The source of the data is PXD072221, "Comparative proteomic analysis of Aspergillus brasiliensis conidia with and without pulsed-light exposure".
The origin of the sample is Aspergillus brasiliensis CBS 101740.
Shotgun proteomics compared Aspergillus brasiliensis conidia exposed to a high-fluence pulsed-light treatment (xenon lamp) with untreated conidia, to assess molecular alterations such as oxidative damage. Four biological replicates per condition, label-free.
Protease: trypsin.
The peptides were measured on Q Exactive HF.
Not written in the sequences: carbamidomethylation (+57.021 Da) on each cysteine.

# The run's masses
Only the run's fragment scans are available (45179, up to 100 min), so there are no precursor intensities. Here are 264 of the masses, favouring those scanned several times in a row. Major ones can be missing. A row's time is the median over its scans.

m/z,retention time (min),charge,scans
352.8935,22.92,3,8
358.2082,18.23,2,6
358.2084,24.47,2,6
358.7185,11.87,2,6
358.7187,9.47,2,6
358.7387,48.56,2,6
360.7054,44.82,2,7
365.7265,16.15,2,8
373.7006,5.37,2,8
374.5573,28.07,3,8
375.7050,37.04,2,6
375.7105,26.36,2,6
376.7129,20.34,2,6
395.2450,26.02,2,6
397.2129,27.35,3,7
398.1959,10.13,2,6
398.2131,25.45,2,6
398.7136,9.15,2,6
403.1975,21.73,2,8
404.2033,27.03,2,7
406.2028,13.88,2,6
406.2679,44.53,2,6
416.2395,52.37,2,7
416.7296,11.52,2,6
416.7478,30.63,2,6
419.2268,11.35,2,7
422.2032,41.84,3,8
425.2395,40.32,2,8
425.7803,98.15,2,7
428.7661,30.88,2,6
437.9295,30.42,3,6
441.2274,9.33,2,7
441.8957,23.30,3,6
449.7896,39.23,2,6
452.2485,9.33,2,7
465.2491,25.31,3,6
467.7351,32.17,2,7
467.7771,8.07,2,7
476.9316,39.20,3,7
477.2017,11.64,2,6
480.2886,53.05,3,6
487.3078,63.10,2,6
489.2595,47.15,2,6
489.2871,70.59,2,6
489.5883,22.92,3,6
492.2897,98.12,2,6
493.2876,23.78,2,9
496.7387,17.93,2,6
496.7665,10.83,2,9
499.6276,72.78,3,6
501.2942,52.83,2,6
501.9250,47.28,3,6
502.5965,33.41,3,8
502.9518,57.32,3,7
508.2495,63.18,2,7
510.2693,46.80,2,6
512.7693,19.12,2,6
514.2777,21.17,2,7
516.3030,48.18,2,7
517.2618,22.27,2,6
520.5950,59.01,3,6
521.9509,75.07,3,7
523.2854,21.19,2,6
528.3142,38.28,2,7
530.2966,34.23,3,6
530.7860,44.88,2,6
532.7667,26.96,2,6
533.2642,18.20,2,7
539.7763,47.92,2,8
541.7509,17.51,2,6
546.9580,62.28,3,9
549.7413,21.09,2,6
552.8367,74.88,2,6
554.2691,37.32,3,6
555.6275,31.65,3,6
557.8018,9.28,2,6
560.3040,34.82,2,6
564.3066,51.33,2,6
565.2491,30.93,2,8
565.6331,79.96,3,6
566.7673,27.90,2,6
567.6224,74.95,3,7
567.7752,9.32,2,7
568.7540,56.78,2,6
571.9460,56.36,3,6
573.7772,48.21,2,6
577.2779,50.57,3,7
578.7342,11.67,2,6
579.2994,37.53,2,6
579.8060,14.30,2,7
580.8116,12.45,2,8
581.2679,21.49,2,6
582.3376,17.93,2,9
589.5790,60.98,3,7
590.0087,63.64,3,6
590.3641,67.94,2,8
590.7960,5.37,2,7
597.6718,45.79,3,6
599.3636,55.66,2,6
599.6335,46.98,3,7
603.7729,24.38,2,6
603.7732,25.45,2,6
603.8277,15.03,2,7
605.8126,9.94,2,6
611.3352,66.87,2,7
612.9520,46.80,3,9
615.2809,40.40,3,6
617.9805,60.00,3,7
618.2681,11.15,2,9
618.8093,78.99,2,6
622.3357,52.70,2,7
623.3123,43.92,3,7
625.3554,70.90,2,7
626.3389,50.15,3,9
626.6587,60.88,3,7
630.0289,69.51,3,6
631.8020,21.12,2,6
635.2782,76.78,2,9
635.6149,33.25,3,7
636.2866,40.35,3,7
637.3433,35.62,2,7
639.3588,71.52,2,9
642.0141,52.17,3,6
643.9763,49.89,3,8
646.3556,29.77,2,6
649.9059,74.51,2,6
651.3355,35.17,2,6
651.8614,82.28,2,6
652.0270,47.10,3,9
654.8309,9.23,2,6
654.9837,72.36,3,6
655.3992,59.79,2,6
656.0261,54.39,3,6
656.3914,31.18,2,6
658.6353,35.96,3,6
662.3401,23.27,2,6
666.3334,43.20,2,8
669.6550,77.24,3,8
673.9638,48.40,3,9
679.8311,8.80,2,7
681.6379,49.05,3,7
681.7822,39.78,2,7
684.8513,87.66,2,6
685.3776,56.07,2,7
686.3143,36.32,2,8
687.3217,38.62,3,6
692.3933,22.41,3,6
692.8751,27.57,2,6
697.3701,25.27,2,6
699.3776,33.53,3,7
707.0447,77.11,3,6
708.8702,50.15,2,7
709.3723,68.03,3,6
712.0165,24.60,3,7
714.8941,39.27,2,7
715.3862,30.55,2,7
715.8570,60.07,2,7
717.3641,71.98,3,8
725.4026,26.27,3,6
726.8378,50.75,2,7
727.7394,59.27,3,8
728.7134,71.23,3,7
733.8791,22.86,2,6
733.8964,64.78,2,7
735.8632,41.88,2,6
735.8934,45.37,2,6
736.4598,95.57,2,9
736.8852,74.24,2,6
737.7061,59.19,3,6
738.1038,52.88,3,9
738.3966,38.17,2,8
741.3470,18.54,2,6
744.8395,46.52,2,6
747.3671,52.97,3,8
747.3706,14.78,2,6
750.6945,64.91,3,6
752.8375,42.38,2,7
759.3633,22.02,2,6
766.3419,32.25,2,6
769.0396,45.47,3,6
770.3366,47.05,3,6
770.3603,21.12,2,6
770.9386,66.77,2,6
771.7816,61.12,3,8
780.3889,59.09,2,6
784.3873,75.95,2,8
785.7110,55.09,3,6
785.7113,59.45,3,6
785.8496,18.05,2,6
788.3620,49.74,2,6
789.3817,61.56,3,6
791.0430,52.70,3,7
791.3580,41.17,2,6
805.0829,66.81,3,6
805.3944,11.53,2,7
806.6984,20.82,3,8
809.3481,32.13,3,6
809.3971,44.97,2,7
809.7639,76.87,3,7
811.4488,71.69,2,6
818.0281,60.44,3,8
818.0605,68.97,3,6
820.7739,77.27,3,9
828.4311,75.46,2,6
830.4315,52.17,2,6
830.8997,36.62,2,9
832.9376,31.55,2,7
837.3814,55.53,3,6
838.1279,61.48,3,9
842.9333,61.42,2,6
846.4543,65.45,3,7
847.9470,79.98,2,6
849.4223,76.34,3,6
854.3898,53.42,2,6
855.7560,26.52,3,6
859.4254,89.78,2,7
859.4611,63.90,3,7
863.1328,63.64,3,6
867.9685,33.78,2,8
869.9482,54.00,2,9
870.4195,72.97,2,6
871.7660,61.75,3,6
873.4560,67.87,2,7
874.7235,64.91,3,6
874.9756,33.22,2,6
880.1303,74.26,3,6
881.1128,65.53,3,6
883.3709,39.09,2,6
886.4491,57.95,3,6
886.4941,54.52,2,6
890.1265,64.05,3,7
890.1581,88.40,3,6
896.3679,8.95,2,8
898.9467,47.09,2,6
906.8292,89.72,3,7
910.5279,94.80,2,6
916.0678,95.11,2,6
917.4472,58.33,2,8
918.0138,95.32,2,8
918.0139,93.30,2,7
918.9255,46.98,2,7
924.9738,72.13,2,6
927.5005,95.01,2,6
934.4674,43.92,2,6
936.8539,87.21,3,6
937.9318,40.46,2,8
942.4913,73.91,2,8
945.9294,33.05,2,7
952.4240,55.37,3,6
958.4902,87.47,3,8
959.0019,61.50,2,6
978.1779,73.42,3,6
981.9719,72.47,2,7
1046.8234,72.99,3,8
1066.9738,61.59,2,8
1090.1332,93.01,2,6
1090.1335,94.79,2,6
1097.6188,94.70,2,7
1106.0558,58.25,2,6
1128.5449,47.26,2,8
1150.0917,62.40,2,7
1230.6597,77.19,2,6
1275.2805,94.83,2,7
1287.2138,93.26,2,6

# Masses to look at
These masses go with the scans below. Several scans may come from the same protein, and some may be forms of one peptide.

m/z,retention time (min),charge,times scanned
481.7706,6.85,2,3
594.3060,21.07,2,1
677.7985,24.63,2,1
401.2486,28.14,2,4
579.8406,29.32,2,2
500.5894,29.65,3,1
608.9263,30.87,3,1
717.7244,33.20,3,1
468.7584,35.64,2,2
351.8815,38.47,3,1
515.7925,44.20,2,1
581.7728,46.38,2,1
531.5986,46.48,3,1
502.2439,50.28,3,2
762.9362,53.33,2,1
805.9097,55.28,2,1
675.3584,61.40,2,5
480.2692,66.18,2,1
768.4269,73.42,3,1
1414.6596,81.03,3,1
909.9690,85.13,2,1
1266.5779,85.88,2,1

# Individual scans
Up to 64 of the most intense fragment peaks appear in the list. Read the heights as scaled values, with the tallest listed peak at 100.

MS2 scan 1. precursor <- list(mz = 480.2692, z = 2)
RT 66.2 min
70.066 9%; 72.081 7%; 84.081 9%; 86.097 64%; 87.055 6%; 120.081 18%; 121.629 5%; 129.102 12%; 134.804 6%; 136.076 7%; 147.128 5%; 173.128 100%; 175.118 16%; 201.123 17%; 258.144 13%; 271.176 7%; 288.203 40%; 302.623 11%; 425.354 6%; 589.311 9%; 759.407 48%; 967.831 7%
Fragment ions: a2 at 173.128, Imm-L/I at 86.097, y6 at 759.407, y2 at 288.203, b2 at 201.123, y1 at 175.118, b3 at 258.144, y4 at 589.311, y2-NH3 at 271.176
Peptide matches:
1. SIGLWDLR - 99%
Source protein: Histone acetyltransferase type B subunit 2 (ASPBRDRAFT_45728, A0A1L9UCN1)

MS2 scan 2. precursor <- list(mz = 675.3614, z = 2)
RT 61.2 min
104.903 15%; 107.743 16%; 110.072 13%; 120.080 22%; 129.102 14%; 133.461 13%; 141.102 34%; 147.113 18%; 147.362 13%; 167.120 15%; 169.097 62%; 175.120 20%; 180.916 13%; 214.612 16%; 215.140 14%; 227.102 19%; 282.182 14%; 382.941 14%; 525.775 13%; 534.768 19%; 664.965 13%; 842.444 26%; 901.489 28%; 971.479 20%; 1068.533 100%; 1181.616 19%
Fragment ions: y8 at 1068.533, b2 at 169.097, a2 at 141.102, y6 at 842.444, y1 at 175.120, y7 at 971.479, y8 2+ at 534.768, y9 at 1181.616, internal-PE at 227.102, b3 at 282.182, y8-H2O 2+ at 525.775
Peptide matches:
1. APLPEYVEYIR - 99%
Source protein: DJ-1/PfpI domain-containing protein (ASPBRDRAFT_81985, A0A1L9UMH2)

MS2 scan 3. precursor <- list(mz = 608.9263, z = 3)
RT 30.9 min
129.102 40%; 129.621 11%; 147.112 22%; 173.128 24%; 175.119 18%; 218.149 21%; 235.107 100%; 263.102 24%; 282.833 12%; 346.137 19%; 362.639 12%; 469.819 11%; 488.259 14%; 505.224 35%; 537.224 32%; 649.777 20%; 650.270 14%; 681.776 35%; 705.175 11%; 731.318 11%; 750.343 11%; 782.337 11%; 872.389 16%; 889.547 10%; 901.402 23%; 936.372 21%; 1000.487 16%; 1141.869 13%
Fragment ions: a2 at 235.107, y9-CH4SO 2+ at 505.224, y12 2+ at 681.776, y9 2+ at 537.224, b2 at 263.102, y8 at 936.372, y12-CH4SO 2+ at 649.777, b3-H2O at 346.137, y1 at 175.119, y8-CH4SO at 872.389, y4 at 488.259, y13 2+ at 731.318
Peptide matches:
1. DFTVSAMHGDM(ox)EQGQR - 90%
Source protein: RNA helicase (ASPBRDRAFT_378472, A0A1L9UVV3)

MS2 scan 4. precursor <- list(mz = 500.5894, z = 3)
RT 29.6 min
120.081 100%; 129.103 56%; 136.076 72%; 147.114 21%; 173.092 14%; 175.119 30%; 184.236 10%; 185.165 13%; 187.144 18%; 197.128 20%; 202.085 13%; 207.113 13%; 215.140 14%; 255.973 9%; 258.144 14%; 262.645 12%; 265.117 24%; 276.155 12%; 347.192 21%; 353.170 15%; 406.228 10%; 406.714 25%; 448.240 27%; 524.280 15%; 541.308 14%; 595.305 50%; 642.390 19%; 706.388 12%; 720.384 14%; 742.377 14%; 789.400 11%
Fragment ions: none
Peptide matches: none found

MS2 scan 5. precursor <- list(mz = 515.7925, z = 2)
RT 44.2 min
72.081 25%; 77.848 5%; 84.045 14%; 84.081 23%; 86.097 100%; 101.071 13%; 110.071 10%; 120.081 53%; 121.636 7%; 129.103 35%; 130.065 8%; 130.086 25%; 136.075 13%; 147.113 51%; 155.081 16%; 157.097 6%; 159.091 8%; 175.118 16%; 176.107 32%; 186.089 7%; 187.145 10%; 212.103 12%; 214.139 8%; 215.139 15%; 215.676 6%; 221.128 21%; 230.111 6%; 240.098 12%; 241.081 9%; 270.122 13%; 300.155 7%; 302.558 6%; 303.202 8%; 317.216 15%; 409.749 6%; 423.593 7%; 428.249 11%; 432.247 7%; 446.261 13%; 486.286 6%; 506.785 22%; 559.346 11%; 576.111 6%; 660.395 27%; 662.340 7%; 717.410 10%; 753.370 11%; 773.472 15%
Fragment ions: Imm-L/I at 86.097, y1 at 147.113, y1-H2O at 129.103, y6 at 660.395, y1-NH3 at 130.086, Imm-K-NH3 at 84.081, precursor-H2O 2+ at 506.785, y3 at 317.216, y7 at 773.472, internal-LT at 215.139, Imm-E-H2O at 84.045, y4 at 446.261, a1 at 101.071, b2-H2O at 240.098, y4-H2O at 428.249, b7-H2O at 753.370, y5 at 559.346, internal-LT-CO at 187.145, b2-NH3 at 241.081, internal-LEG at 300.155, a2 at 230.111
Peptide matches:
1. QELTLEGIK - 99%
Source protein: RNA helicase (ASPBRDRAFT_378472, A0A1L9UVV3)

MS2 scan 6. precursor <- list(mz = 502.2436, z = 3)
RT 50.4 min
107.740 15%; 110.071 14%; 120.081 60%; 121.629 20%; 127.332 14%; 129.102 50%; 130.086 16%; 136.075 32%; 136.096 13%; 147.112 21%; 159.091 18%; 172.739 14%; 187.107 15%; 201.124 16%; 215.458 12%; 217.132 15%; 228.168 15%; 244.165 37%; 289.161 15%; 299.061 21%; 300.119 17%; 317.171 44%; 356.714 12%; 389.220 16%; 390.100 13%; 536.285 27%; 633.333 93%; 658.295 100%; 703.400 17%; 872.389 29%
Fragment ions: b5 at 658.295, y5 at 633.333, Imm-F at 120.081, y5 2+ at 317.171, b7 at 872.389, y4 at 536.285, Imm-W at 159.091, y3 at 389.220
Peptide matches:
1. WREADVDPFVRD - 90%
Source protein: DJ-1/PfpI domain-containing protein (ASPBRDRAFT_81985, A0A1L9UMH2)

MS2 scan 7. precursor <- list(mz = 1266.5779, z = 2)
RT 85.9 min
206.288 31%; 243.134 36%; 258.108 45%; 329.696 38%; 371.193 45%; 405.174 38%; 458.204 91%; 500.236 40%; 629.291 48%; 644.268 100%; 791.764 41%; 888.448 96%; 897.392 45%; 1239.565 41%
Fragment ions: internal-PM(ox)NVAD at 644.268, y8 at 888.448, internal-PM(ox)NV at 458.204, b5-H2O at 629.291, internal-IEQ at 371.193, internal-EQ at 258.108, b7 at 897.392, b10 at 1239.565, b4 at 500.236, internal-EQF at 405.174, b2 at 243.134
Peptide matches:
1. EIEQFYSTQIEEM(ox)PM(ox)NVADLI - 90%
Source protein: RNA helicase (ASPBRDRAFT_378472, A0A1L9UVV3)

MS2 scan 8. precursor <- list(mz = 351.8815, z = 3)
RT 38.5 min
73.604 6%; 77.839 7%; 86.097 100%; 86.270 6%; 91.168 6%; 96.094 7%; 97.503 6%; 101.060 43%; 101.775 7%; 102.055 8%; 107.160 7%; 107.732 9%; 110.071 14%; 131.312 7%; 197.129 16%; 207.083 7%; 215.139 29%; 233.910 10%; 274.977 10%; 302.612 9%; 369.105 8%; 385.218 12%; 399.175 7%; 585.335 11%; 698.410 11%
Fragment ions: Imm-L/I at 86.097, a2 at 215.139, Imm-H at 110.071, y3 at 385.218, y6 at 698.410, y5 at 585.335, Imm-E at 102.055
Peptide matches:
1. LEILSIHTK - 90%
Source protein: Cell division control protein 48 (ASPBRDRAFT_59151, A0A1L9U660)

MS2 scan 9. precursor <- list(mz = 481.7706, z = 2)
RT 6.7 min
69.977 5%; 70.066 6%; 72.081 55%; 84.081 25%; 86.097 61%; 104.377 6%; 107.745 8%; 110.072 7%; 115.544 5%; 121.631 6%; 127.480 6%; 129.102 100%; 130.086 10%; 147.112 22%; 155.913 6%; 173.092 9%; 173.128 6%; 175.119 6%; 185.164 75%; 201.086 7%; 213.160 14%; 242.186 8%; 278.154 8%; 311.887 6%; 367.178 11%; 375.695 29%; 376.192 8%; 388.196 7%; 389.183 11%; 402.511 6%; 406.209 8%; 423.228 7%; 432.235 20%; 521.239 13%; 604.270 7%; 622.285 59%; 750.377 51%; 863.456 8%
Fragment ions: y1-H2O at 129.102, a2 at 185.164, Imm-L/I at 86.097, y5 at 622.285, Imm-V at 72.081, y6 at 750.377, y6 2+ at 375.695, Imm-K-NH3 at 84.081, y1 at 147.112, y7 2+ at 432.235, b2 at 213.160, y4 at 521.239, y3-NH3 at 389.183, y6-NH3 2+ at 367.178, y1-NH3 at 130.086, y3 at 406.209, internal-LK at 242.186, y2 at 278.154, y7 at 863.456, y5-H2O at 604.270, y7-H2O 2+ at 423.228
Peptide matches:
1. VLKTDQMK - 99%
Source protein: RNA helicase (ASPBRDRAFT_378472, A0A1L9UVV3)

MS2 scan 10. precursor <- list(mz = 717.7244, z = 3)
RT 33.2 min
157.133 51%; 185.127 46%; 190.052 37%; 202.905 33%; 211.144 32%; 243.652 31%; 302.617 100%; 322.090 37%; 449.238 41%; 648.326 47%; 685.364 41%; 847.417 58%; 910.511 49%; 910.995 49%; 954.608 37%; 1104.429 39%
Fragment ions: y9 at 847.417, a2 at 157.133, y18 2+ at 910.511, y7 at 648.326, b2 at 185.127, y5 at 449.238, internal-PI at 211.144
Peptide matches:
1. AIM(ox)PIIKGHDVIAQAQSGTGK - 90%
Source protein: RNA helicase (ASPBRDRAFT_378472, A0A1L9UVV3)

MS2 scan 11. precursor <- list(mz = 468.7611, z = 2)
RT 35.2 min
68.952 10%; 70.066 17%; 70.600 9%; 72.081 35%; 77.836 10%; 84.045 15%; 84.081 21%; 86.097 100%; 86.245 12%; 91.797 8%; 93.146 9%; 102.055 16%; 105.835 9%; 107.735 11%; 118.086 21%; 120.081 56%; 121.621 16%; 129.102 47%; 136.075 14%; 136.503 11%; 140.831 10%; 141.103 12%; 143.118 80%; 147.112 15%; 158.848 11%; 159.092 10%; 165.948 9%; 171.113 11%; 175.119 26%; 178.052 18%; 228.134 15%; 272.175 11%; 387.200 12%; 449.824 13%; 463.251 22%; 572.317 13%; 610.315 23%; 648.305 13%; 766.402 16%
Fragment ions: Imm-L/I at 86.097, a2 at 143.118, Imm-F at 120.081, y1-H2O at 129.102, Imm-V at 72.081, y6 at 610.315, y5 at 463.251, Imm-K-NH3 at 84.081, y8 at 766.402, y1 at 147.112, b3 at 228.134, b2 at 171.113
Peptide matches:
1. GIGVFGTSAK - 85%
2. none of these - 15%
Source protein: methionine--tRNA ligase (ASPBRDRAFT_54118, A0A1L9UQX2)

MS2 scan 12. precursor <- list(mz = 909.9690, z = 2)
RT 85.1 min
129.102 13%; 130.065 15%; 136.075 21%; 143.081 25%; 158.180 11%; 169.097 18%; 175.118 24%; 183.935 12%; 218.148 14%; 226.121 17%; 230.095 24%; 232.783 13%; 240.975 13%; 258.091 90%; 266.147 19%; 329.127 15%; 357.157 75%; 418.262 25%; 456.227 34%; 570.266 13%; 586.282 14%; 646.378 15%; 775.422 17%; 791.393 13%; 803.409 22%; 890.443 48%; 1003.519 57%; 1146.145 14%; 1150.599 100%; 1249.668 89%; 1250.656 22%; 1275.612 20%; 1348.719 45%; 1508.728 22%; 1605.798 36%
Fragment ions: y10 at 1150.599, internal-PC at 258.091, y11 at 1249.668, internal-PCV at 357.157, y9 at 1003.519, y8 at 890.443, y12 at 1348.719, y14 at 1605.798, internal-PCVV at 456.227, y4 at 418.262, b2 at 143.081, internal-PC-CO at 230.095, y14 2+ at 803.409, internal-AP at 169.097, y7 at 775.422, y6 at 646.378, internal-APC at 329.127, y2 at 218.148, y1-H2O at 129.102, b6 at 570.266
Peptide matches:
1. AAAPCVVFLDELDSIAK - 99%
Source protein: Cell division control protein 48 (ASPBRDRAFT_59151, A0A1L9U660)

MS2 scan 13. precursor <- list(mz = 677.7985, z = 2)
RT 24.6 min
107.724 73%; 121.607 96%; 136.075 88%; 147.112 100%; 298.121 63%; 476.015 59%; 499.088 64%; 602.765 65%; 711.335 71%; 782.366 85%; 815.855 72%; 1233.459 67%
Fragment ions: y1 at 147.112, Imm-Y at 136.075, y7 at 782.366, y6 at 711.335, b2-H2O at 298.121
Peptide matches:
1. EWQEASNEYAK - 85%
2. none of these - 15%
Source protein: Cytochrome c oxidase polypeptide V (ASPBRDRAFT_36349, A0A1L9V022)

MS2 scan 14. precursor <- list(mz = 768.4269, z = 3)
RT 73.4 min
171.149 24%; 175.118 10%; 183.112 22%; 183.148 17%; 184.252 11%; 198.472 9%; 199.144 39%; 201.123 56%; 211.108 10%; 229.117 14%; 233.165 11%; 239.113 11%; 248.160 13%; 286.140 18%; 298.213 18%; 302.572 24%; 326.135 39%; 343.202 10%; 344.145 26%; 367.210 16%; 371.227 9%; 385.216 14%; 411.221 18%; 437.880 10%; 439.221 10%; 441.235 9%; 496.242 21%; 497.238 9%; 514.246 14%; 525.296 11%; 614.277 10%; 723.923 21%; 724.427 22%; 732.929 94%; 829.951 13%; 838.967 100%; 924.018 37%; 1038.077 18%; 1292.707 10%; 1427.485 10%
Fragment ions: y15 2+ at 838.967, y13 2+ at 732.929, a2 at 201.123, b3-H2O at 326.135, y17 2+ at 924.018, b3 at 344.145, y13-H2O 2+ M+1 at 724.427, y13-H2O 2+ at 723.923, b5-H2O at 496.242, y19 2+ at 1038.077, internal-DIG at 286.140, y3-H2O at 367.210, b2 at 229.117, b5 at 514.246, y3 at 385.216, y2 at 248.160, internal-HT at 239.113, b4-H2O at 439.221, b2-H2O at 211.108
Peptide matches:
1. EVDIGIPDPTGRLEILSIHTK - 90%
Source protein: Cell division control protein 48 (ASPBRDRAFT_59151, A0A1L9U660)

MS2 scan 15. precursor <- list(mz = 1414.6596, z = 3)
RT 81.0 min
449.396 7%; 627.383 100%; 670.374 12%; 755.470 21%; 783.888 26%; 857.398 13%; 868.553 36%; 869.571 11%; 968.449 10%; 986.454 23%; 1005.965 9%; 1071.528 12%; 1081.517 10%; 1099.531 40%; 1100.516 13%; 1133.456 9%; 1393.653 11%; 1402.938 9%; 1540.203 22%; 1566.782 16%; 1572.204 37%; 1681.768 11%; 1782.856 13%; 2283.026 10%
Fragment ions: y5 at 627.383, b10 at 1099.531, y27 2+ at 1572.204, y7 at 868.553, y13 2+ at 783.888, b9 at 986.454, y6 at 755.470, y13 at 1566.782, b8 at 857.398, y15 at 1782.856, a10 at 1071.528, b10-H2O at 1081.517, b9-H2O at 968.449
Peptide matches:
1. (ac)-ASNDKGLEEIPEGQIESNYDEVTDSFDSM(ox)DLKPELLR - 60%
2. none of these - 40%
Source protein: RNA helicase (ASPBRDRAFT_378472, A0A1L9UVV3), if the peptide is right

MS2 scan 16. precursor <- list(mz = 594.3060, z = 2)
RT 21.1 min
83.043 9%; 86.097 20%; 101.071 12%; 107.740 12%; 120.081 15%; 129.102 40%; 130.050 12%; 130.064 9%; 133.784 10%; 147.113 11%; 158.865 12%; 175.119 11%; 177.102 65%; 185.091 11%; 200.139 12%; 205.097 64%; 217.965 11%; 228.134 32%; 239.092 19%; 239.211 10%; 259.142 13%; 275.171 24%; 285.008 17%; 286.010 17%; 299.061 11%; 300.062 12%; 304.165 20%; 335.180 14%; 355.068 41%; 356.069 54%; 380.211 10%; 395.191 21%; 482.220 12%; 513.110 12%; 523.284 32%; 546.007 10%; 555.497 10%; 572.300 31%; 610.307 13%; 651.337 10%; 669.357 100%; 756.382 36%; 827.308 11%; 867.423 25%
Fragment ions: y6 at 669.357, a2 at 177.102, b2 at 205.097, y7 at 756.382, internal-PPAEK at 523.284, internal-VQ at 228.134, y5 at 572.300, y8-NH3 at 867.423, y2 at 275.171, internal-PPAE at 395.191, b3 at 304.165, Imm-F at 120.081, y6 2+ at 335.180, Imm-Q at 101.071, y1-NH3 at 130.050, internal-VQ-CO at 200.139, internal-SP at 185.091, y6-H2O at 651.337
Peptide matches:
1. GFVQSPPAEKQ - 99%
Source protein: Cytochrome c oxidase polypeptide V (ASPBRDRAFT_36349, A0A1L9V022)

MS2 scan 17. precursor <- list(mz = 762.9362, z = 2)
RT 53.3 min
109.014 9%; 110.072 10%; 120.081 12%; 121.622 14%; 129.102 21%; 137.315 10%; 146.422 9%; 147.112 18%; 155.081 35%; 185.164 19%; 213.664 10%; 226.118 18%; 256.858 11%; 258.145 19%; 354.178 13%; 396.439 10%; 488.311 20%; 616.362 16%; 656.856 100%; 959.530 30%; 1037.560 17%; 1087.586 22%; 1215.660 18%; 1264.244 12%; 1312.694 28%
Fragment ions: y13 2+ at 656.856, internal-PG at 155.081, y8 at 959.530, y13 at 1312.694, y10 at 1087.586, y1-H2O at 129.102, y4 at 488.311, a2 at 185.164, y2-H2O at 258.145, y1 at 147.112, internal-PGA at 226.118, y12 at 1215.660, b11 at 1037.560, y5 at 616.362
Peptide matches:
1. LVPGAGATEIQLVEK - 99%
Source protein: CCT-theta (ASPBRDRAFT_43685, A0A1L9UGM3)

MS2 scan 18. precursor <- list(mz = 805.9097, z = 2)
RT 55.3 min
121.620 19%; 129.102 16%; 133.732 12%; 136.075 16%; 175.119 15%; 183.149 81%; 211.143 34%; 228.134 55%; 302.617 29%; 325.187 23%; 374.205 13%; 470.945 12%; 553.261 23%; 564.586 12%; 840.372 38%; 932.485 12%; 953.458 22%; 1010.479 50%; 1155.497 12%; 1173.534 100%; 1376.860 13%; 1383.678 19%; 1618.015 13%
Fragment ions: y11 at 1173.534, internal-PI-CO at 183.149, b2 at 228.134, y10 at 1010.479, y8 at 840.372, internal-PI at 211.143, y5 at 553.261, b3 at 325.187, y9 at 953.458, y13 at 1383.678, Imm-Y at 136.075, y1-H2O at 129.102, internal-PIY at 374.205
Peptide matches:
1. INPIYGISAEGYEGK - 99%
Source protein: Cytochrome c oxidase polypeptide V (ASPBRDRAFT_36349, A0A1L9V022)

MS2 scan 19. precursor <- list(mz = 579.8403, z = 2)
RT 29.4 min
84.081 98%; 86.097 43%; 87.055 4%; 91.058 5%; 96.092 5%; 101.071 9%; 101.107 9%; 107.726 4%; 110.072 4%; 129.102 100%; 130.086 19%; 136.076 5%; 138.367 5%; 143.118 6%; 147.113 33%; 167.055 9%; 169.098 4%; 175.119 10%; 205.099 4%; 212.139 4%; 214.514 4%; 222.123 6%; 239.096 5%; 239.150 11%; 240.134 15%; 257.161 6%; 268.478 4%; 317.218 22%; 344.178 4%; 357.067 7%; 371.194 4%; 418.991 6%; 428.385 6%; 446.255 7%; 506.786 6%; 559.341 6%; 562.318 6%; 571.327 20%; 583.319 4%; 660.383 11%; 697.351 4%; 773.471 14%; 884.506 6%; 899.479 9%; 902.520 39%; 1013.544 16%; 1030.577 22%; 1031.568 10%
Against scan 5, the neutral mass is about 128.10 Da heavier. Shared peaks include scan 5's y1, y3, y4, y5, y6 and y7.
Fragment ions: y1-H2O at 129.102, Imm-K-NH3 at 84.081, Imm-L/I at 86.097, y8 at 902.520, y1 at 147.113, y3 at 317.218, y9 at 1030.577, precursor-NH3 2+ at 571.327, y1-NH3 at 130.086, y9-NH3 at 1013.544, b2-NH3 at 240.134, y7 at 773.471, b2-H2O at 239.150, y6 at 660.383, b8 at 899.479, a1 at 101.107, Imm-Q at 101.071, y4 at 446.255, y8-H2O at 884.506, b2 at 257.161, b9 2+ at 506.786, y5 at 559.341, internal-ELT at 344.178, internal-QEL at 371.194
Peptide matches:
1. KQELTLEGIK - 99%
Source protein: RNA helicase (ASPBRDRAFT_378472, A0A1L9UVV3)

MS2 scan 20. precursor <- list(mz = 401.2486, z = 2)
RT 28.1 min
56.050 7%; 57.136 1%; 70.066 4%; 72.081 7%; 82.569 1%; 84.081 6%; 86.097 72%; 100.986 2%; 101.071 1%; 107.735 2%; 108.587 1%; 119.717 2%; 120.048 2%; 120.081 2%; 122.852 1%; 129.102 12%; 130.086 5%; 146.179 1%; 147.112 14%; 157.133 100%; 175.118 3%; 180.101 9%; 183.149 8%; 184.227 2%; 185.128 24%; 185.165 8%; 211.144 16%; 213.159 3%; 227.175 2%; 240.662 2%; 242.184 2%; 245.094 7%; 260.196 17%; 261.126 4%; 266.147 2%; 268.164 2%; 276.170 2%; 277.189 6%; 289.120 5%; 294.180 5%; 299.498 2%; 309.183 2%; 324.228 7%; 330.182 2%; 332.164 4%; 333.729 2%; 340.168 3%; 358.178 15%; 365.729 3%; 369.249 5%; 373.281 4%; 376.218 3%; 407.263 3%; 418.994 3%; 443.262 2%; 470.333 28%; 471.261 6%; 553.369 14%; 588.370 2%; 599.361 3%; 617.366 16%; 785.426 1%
Fragment ions: a2 at 157.133, Imm-L/I at 86.097, y4 at 470.333, b2 at 185.128, y2 at 260.196, internal-PI at 211.144, y5 at 617.366, internal-IM(ox)P at 358.178, y1 at 147.112, y5-CH4SO at 553.369, y1-H2O at 129.102, internal-PI-CO at 183.149, internal-M(ox)P at 245.094, internal-PII at 324.228, internal-IM(ox)PI at 471.261, Imm-K-NH3 at 84.081, precursor-CH4SO 2+ at 369.249, y1-NH3 at 130.086, y3 at 373.281, internal-IM(ox) at 261.126, b3 at 332.164, Imm-P at 70.066, y6 2+ at 365.729, y2-H2O at 242.184, b3-CH4SO at 268.164, internal-II at 227.175, y6-CH4SO 2+ at 333.729
Peptide matches:
1. AIM(ox)PIIK - 99%
Source protein: RNA helicase (ASPBRDRAFT_378472, A0A1L9UVV3)

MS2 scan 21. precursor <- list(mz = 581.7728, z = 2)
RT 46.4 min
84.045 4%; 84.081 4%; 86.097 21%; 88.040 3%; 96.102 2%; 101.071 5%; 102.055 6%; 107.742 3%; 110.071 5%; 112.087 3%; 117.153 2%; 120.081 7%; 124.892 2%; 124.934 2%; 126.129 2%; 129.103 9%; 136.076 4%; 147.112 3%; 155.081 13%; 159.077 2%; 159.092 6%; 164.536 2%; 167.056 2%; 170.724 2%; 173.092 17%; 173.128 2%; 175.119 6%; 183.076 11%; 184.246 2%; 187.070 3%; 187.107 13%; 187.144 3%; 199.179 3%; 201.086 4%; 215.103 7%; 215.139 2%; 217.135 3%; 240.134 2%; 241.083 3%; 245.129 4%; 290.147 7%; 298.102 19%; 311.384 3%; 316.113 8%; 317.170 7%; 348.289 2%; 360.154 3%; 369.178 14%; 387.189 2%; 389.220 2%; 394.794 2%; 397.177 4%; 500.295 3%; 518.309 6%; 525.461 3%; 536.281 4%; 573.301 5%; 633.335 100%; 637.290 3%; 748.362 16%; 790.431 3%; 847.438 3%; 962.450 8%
Compared with scan 6, the neutral mass is about 342.18 Da lighter. The peaks in common include scan 6's y3, y4, y5 and y5 2+. Shifted by that mass: that scan's b5 to 316.113 (b3 here).
Fragment ions: y5 at 633.335, b3-H2O at 298.102, a2 at 173.092, y6 at 748.362, internal-DV-CO at 187.107, b2-H2O at 183.076, b3 at 316.113, y8 at 962.450, y5 2+ at 317.170, y2 at 290.147, Imm-F at 120.081, internal-DV at 215.103, a1 at 102.055, y4 at 536.281, b4-H2O at 397.177, Imm-E-H2O at 84.045, internal-PF at 245.129, b2 at 201.086, internal-PF-CO at 217.135, y7 at 847.438, Imm-D at 88.040, internal-PFVR at 500.295, Imm-R-NH3 at 112.087, internal-DPF at 360.154, internal-AD at 187.070, internal-AD-CO at 159.077, y3 at 389.220
Peptide matches:
1. EADVDPFVRD - 99%
Source protein: DJ-1/PfpI domain-containing protein (ASPBRDRAFT_81985, A0A1L9UMH2)

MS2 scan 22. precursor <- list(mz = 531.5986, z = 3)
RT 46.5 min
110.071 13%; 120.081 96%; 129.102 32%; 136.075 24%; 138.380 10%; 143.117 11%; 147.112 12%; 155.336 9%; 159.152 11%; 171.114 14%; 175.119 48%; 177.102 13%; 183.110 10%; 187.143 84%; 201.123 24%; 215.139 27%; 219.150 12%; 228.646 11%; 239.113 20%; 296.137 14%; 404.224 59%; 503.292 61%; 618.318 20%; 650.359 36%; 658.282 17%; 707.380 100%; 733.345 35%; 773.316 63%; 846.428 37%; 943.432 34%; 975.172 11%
Fragment ions: y6 at 707.380, Imm-F at 120.081, b8 at 773.316, y4 at 503.292, y3 at 404.224, y1 at 175.119, y5 at 650.359, b10 at 943.432, internal-VT at 201.123, b2 at 239.113, internal-LG at 171.114, b3 at 296.137, Imm-H at 110.071, internal-LG-CO at 143.117, internal-VT-H2O at 183.110
Peptide matches:
1. THGFSGADLGFVTQR - 99%
Source protein: Cell division control protein 48 (ASPBRDRAFT_59151, A0A1L9U660)

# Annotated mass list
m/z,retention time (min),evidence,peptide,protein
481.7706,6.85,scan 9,VLKTDQMK,RNA helicase (A0A1L9UVV3)
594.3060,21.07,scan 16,GFVQSPPAEKQ,Cytochrome c oxidase polypeptide V (A0A1L9V022)
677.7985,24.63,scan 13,EWQEASNEYAK,Cytochrome c oxidase polypeptide V (A0A1L9V022)
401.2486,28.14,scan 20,AIM(ox)PIIK,RNA helicase (A0A1L9UVV3)
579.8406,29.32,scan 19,KQELTLEGIK,RNA helicase (A0A1L9UVV3)
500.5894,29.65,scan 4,unlabelled,-
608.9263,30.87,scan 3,DFTVSAMHGDM(ox)EQGQR,RNA helicase (A0A1L9UVV3)
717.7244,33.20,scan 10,AIM(ox)PIIKGHDVIAQAQSGTGK,RNA helicase (A0A1L9UVV3)
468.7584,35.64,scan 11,GIGVFGTSAK,methionine--tRNA ligase (A0A1L9UQX2)
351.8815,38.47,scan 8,LEILSIHTK,Cell division control protein 48 (A0A1L9U660)
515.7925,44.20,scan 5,QELTLEGIK,RNA helicase (A0A1L9UVV3)
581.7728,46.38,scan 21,EADVDPFVRD,DJ-1/PfpI domain-containing protein (A0A1L9UMH2)
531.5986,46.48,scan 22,THGFSGADLGFVTQR,Cell division control protein 48 (A0A1L9U660)
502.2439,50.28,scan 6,WREADVDPFVRD,DJ-1/PfpI domain-containing protein (A0A1L9UMH2)
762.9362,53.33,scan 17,LVPGAGATEIQLVEK,CCT-theta (A0A1L9UGM3)
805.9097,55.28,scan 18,INPIYGISAEGYEGK,Cytochrome c oxidase polypeptide V (A0A1L9V022)
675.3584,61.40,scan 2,APLPEYVEYIR,DJ-1/PfpI domain-containing protein (A0A1L9UMH2)
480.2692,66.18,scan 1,SIGLWDLR,Histone acetyltransferase type B subunit 2 (A0A1L9UCN1)
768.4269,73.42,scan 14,EVDIGIPDPTGRLEILSIHTK,Cell division control protein 48 (A0A1L9U660)
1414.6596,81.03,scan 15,(ac)-ASNDKGLEEIPEGQIESNYDEVTDSFDSM(ox)DLKPELLR (uncertain),"RNA helicase (A0A1L9UVV3), if the peptide is right"
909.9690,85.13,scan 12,AAAPCVVFLDELDSIAK,Cell division control protein 48 (A0A1L9U660)
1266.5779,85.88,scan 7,EIEQFYSTQIEEM(ox)PM(ox)NVADLI,RNA helicase (A0A1L9UVV3)

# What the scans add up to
- Scans 2, 6 and 21: 3 peptides of DJ-1/PfpI domain-containing protein (ASPBRDRAFT_81985, A0A1L9UMH2). These scans cover residues 104-114 and 214-225 of its 225 residues.
- Scans 3, 5, 7, 9, 10, 19 and 20: 7 peptides of RNA helicase (ASPBRDRAFT_378472, A0A1L9UVV3). These scans cover residues 55-75, 128-135, 196-205, 254-269 and 344-364 of its 364 residues. Scan 15 may belong here too.
- Scans 8, 12, 14 and 22: 4 peptides of Cell division control protein 48 (ASPBRDRAFT_59151, A0A1L9U660). These scans cover residues 384-404, 587-603 and 698-712 of its 820 residues.
- Scans 13, 16 and 18: 3 peptides of Cytochrome c oxidase polypeptide V (ASPBRDRAFT_36349, A0A1L9V022). These scans cover residues 158-168 and 172-197 of its 197 residues.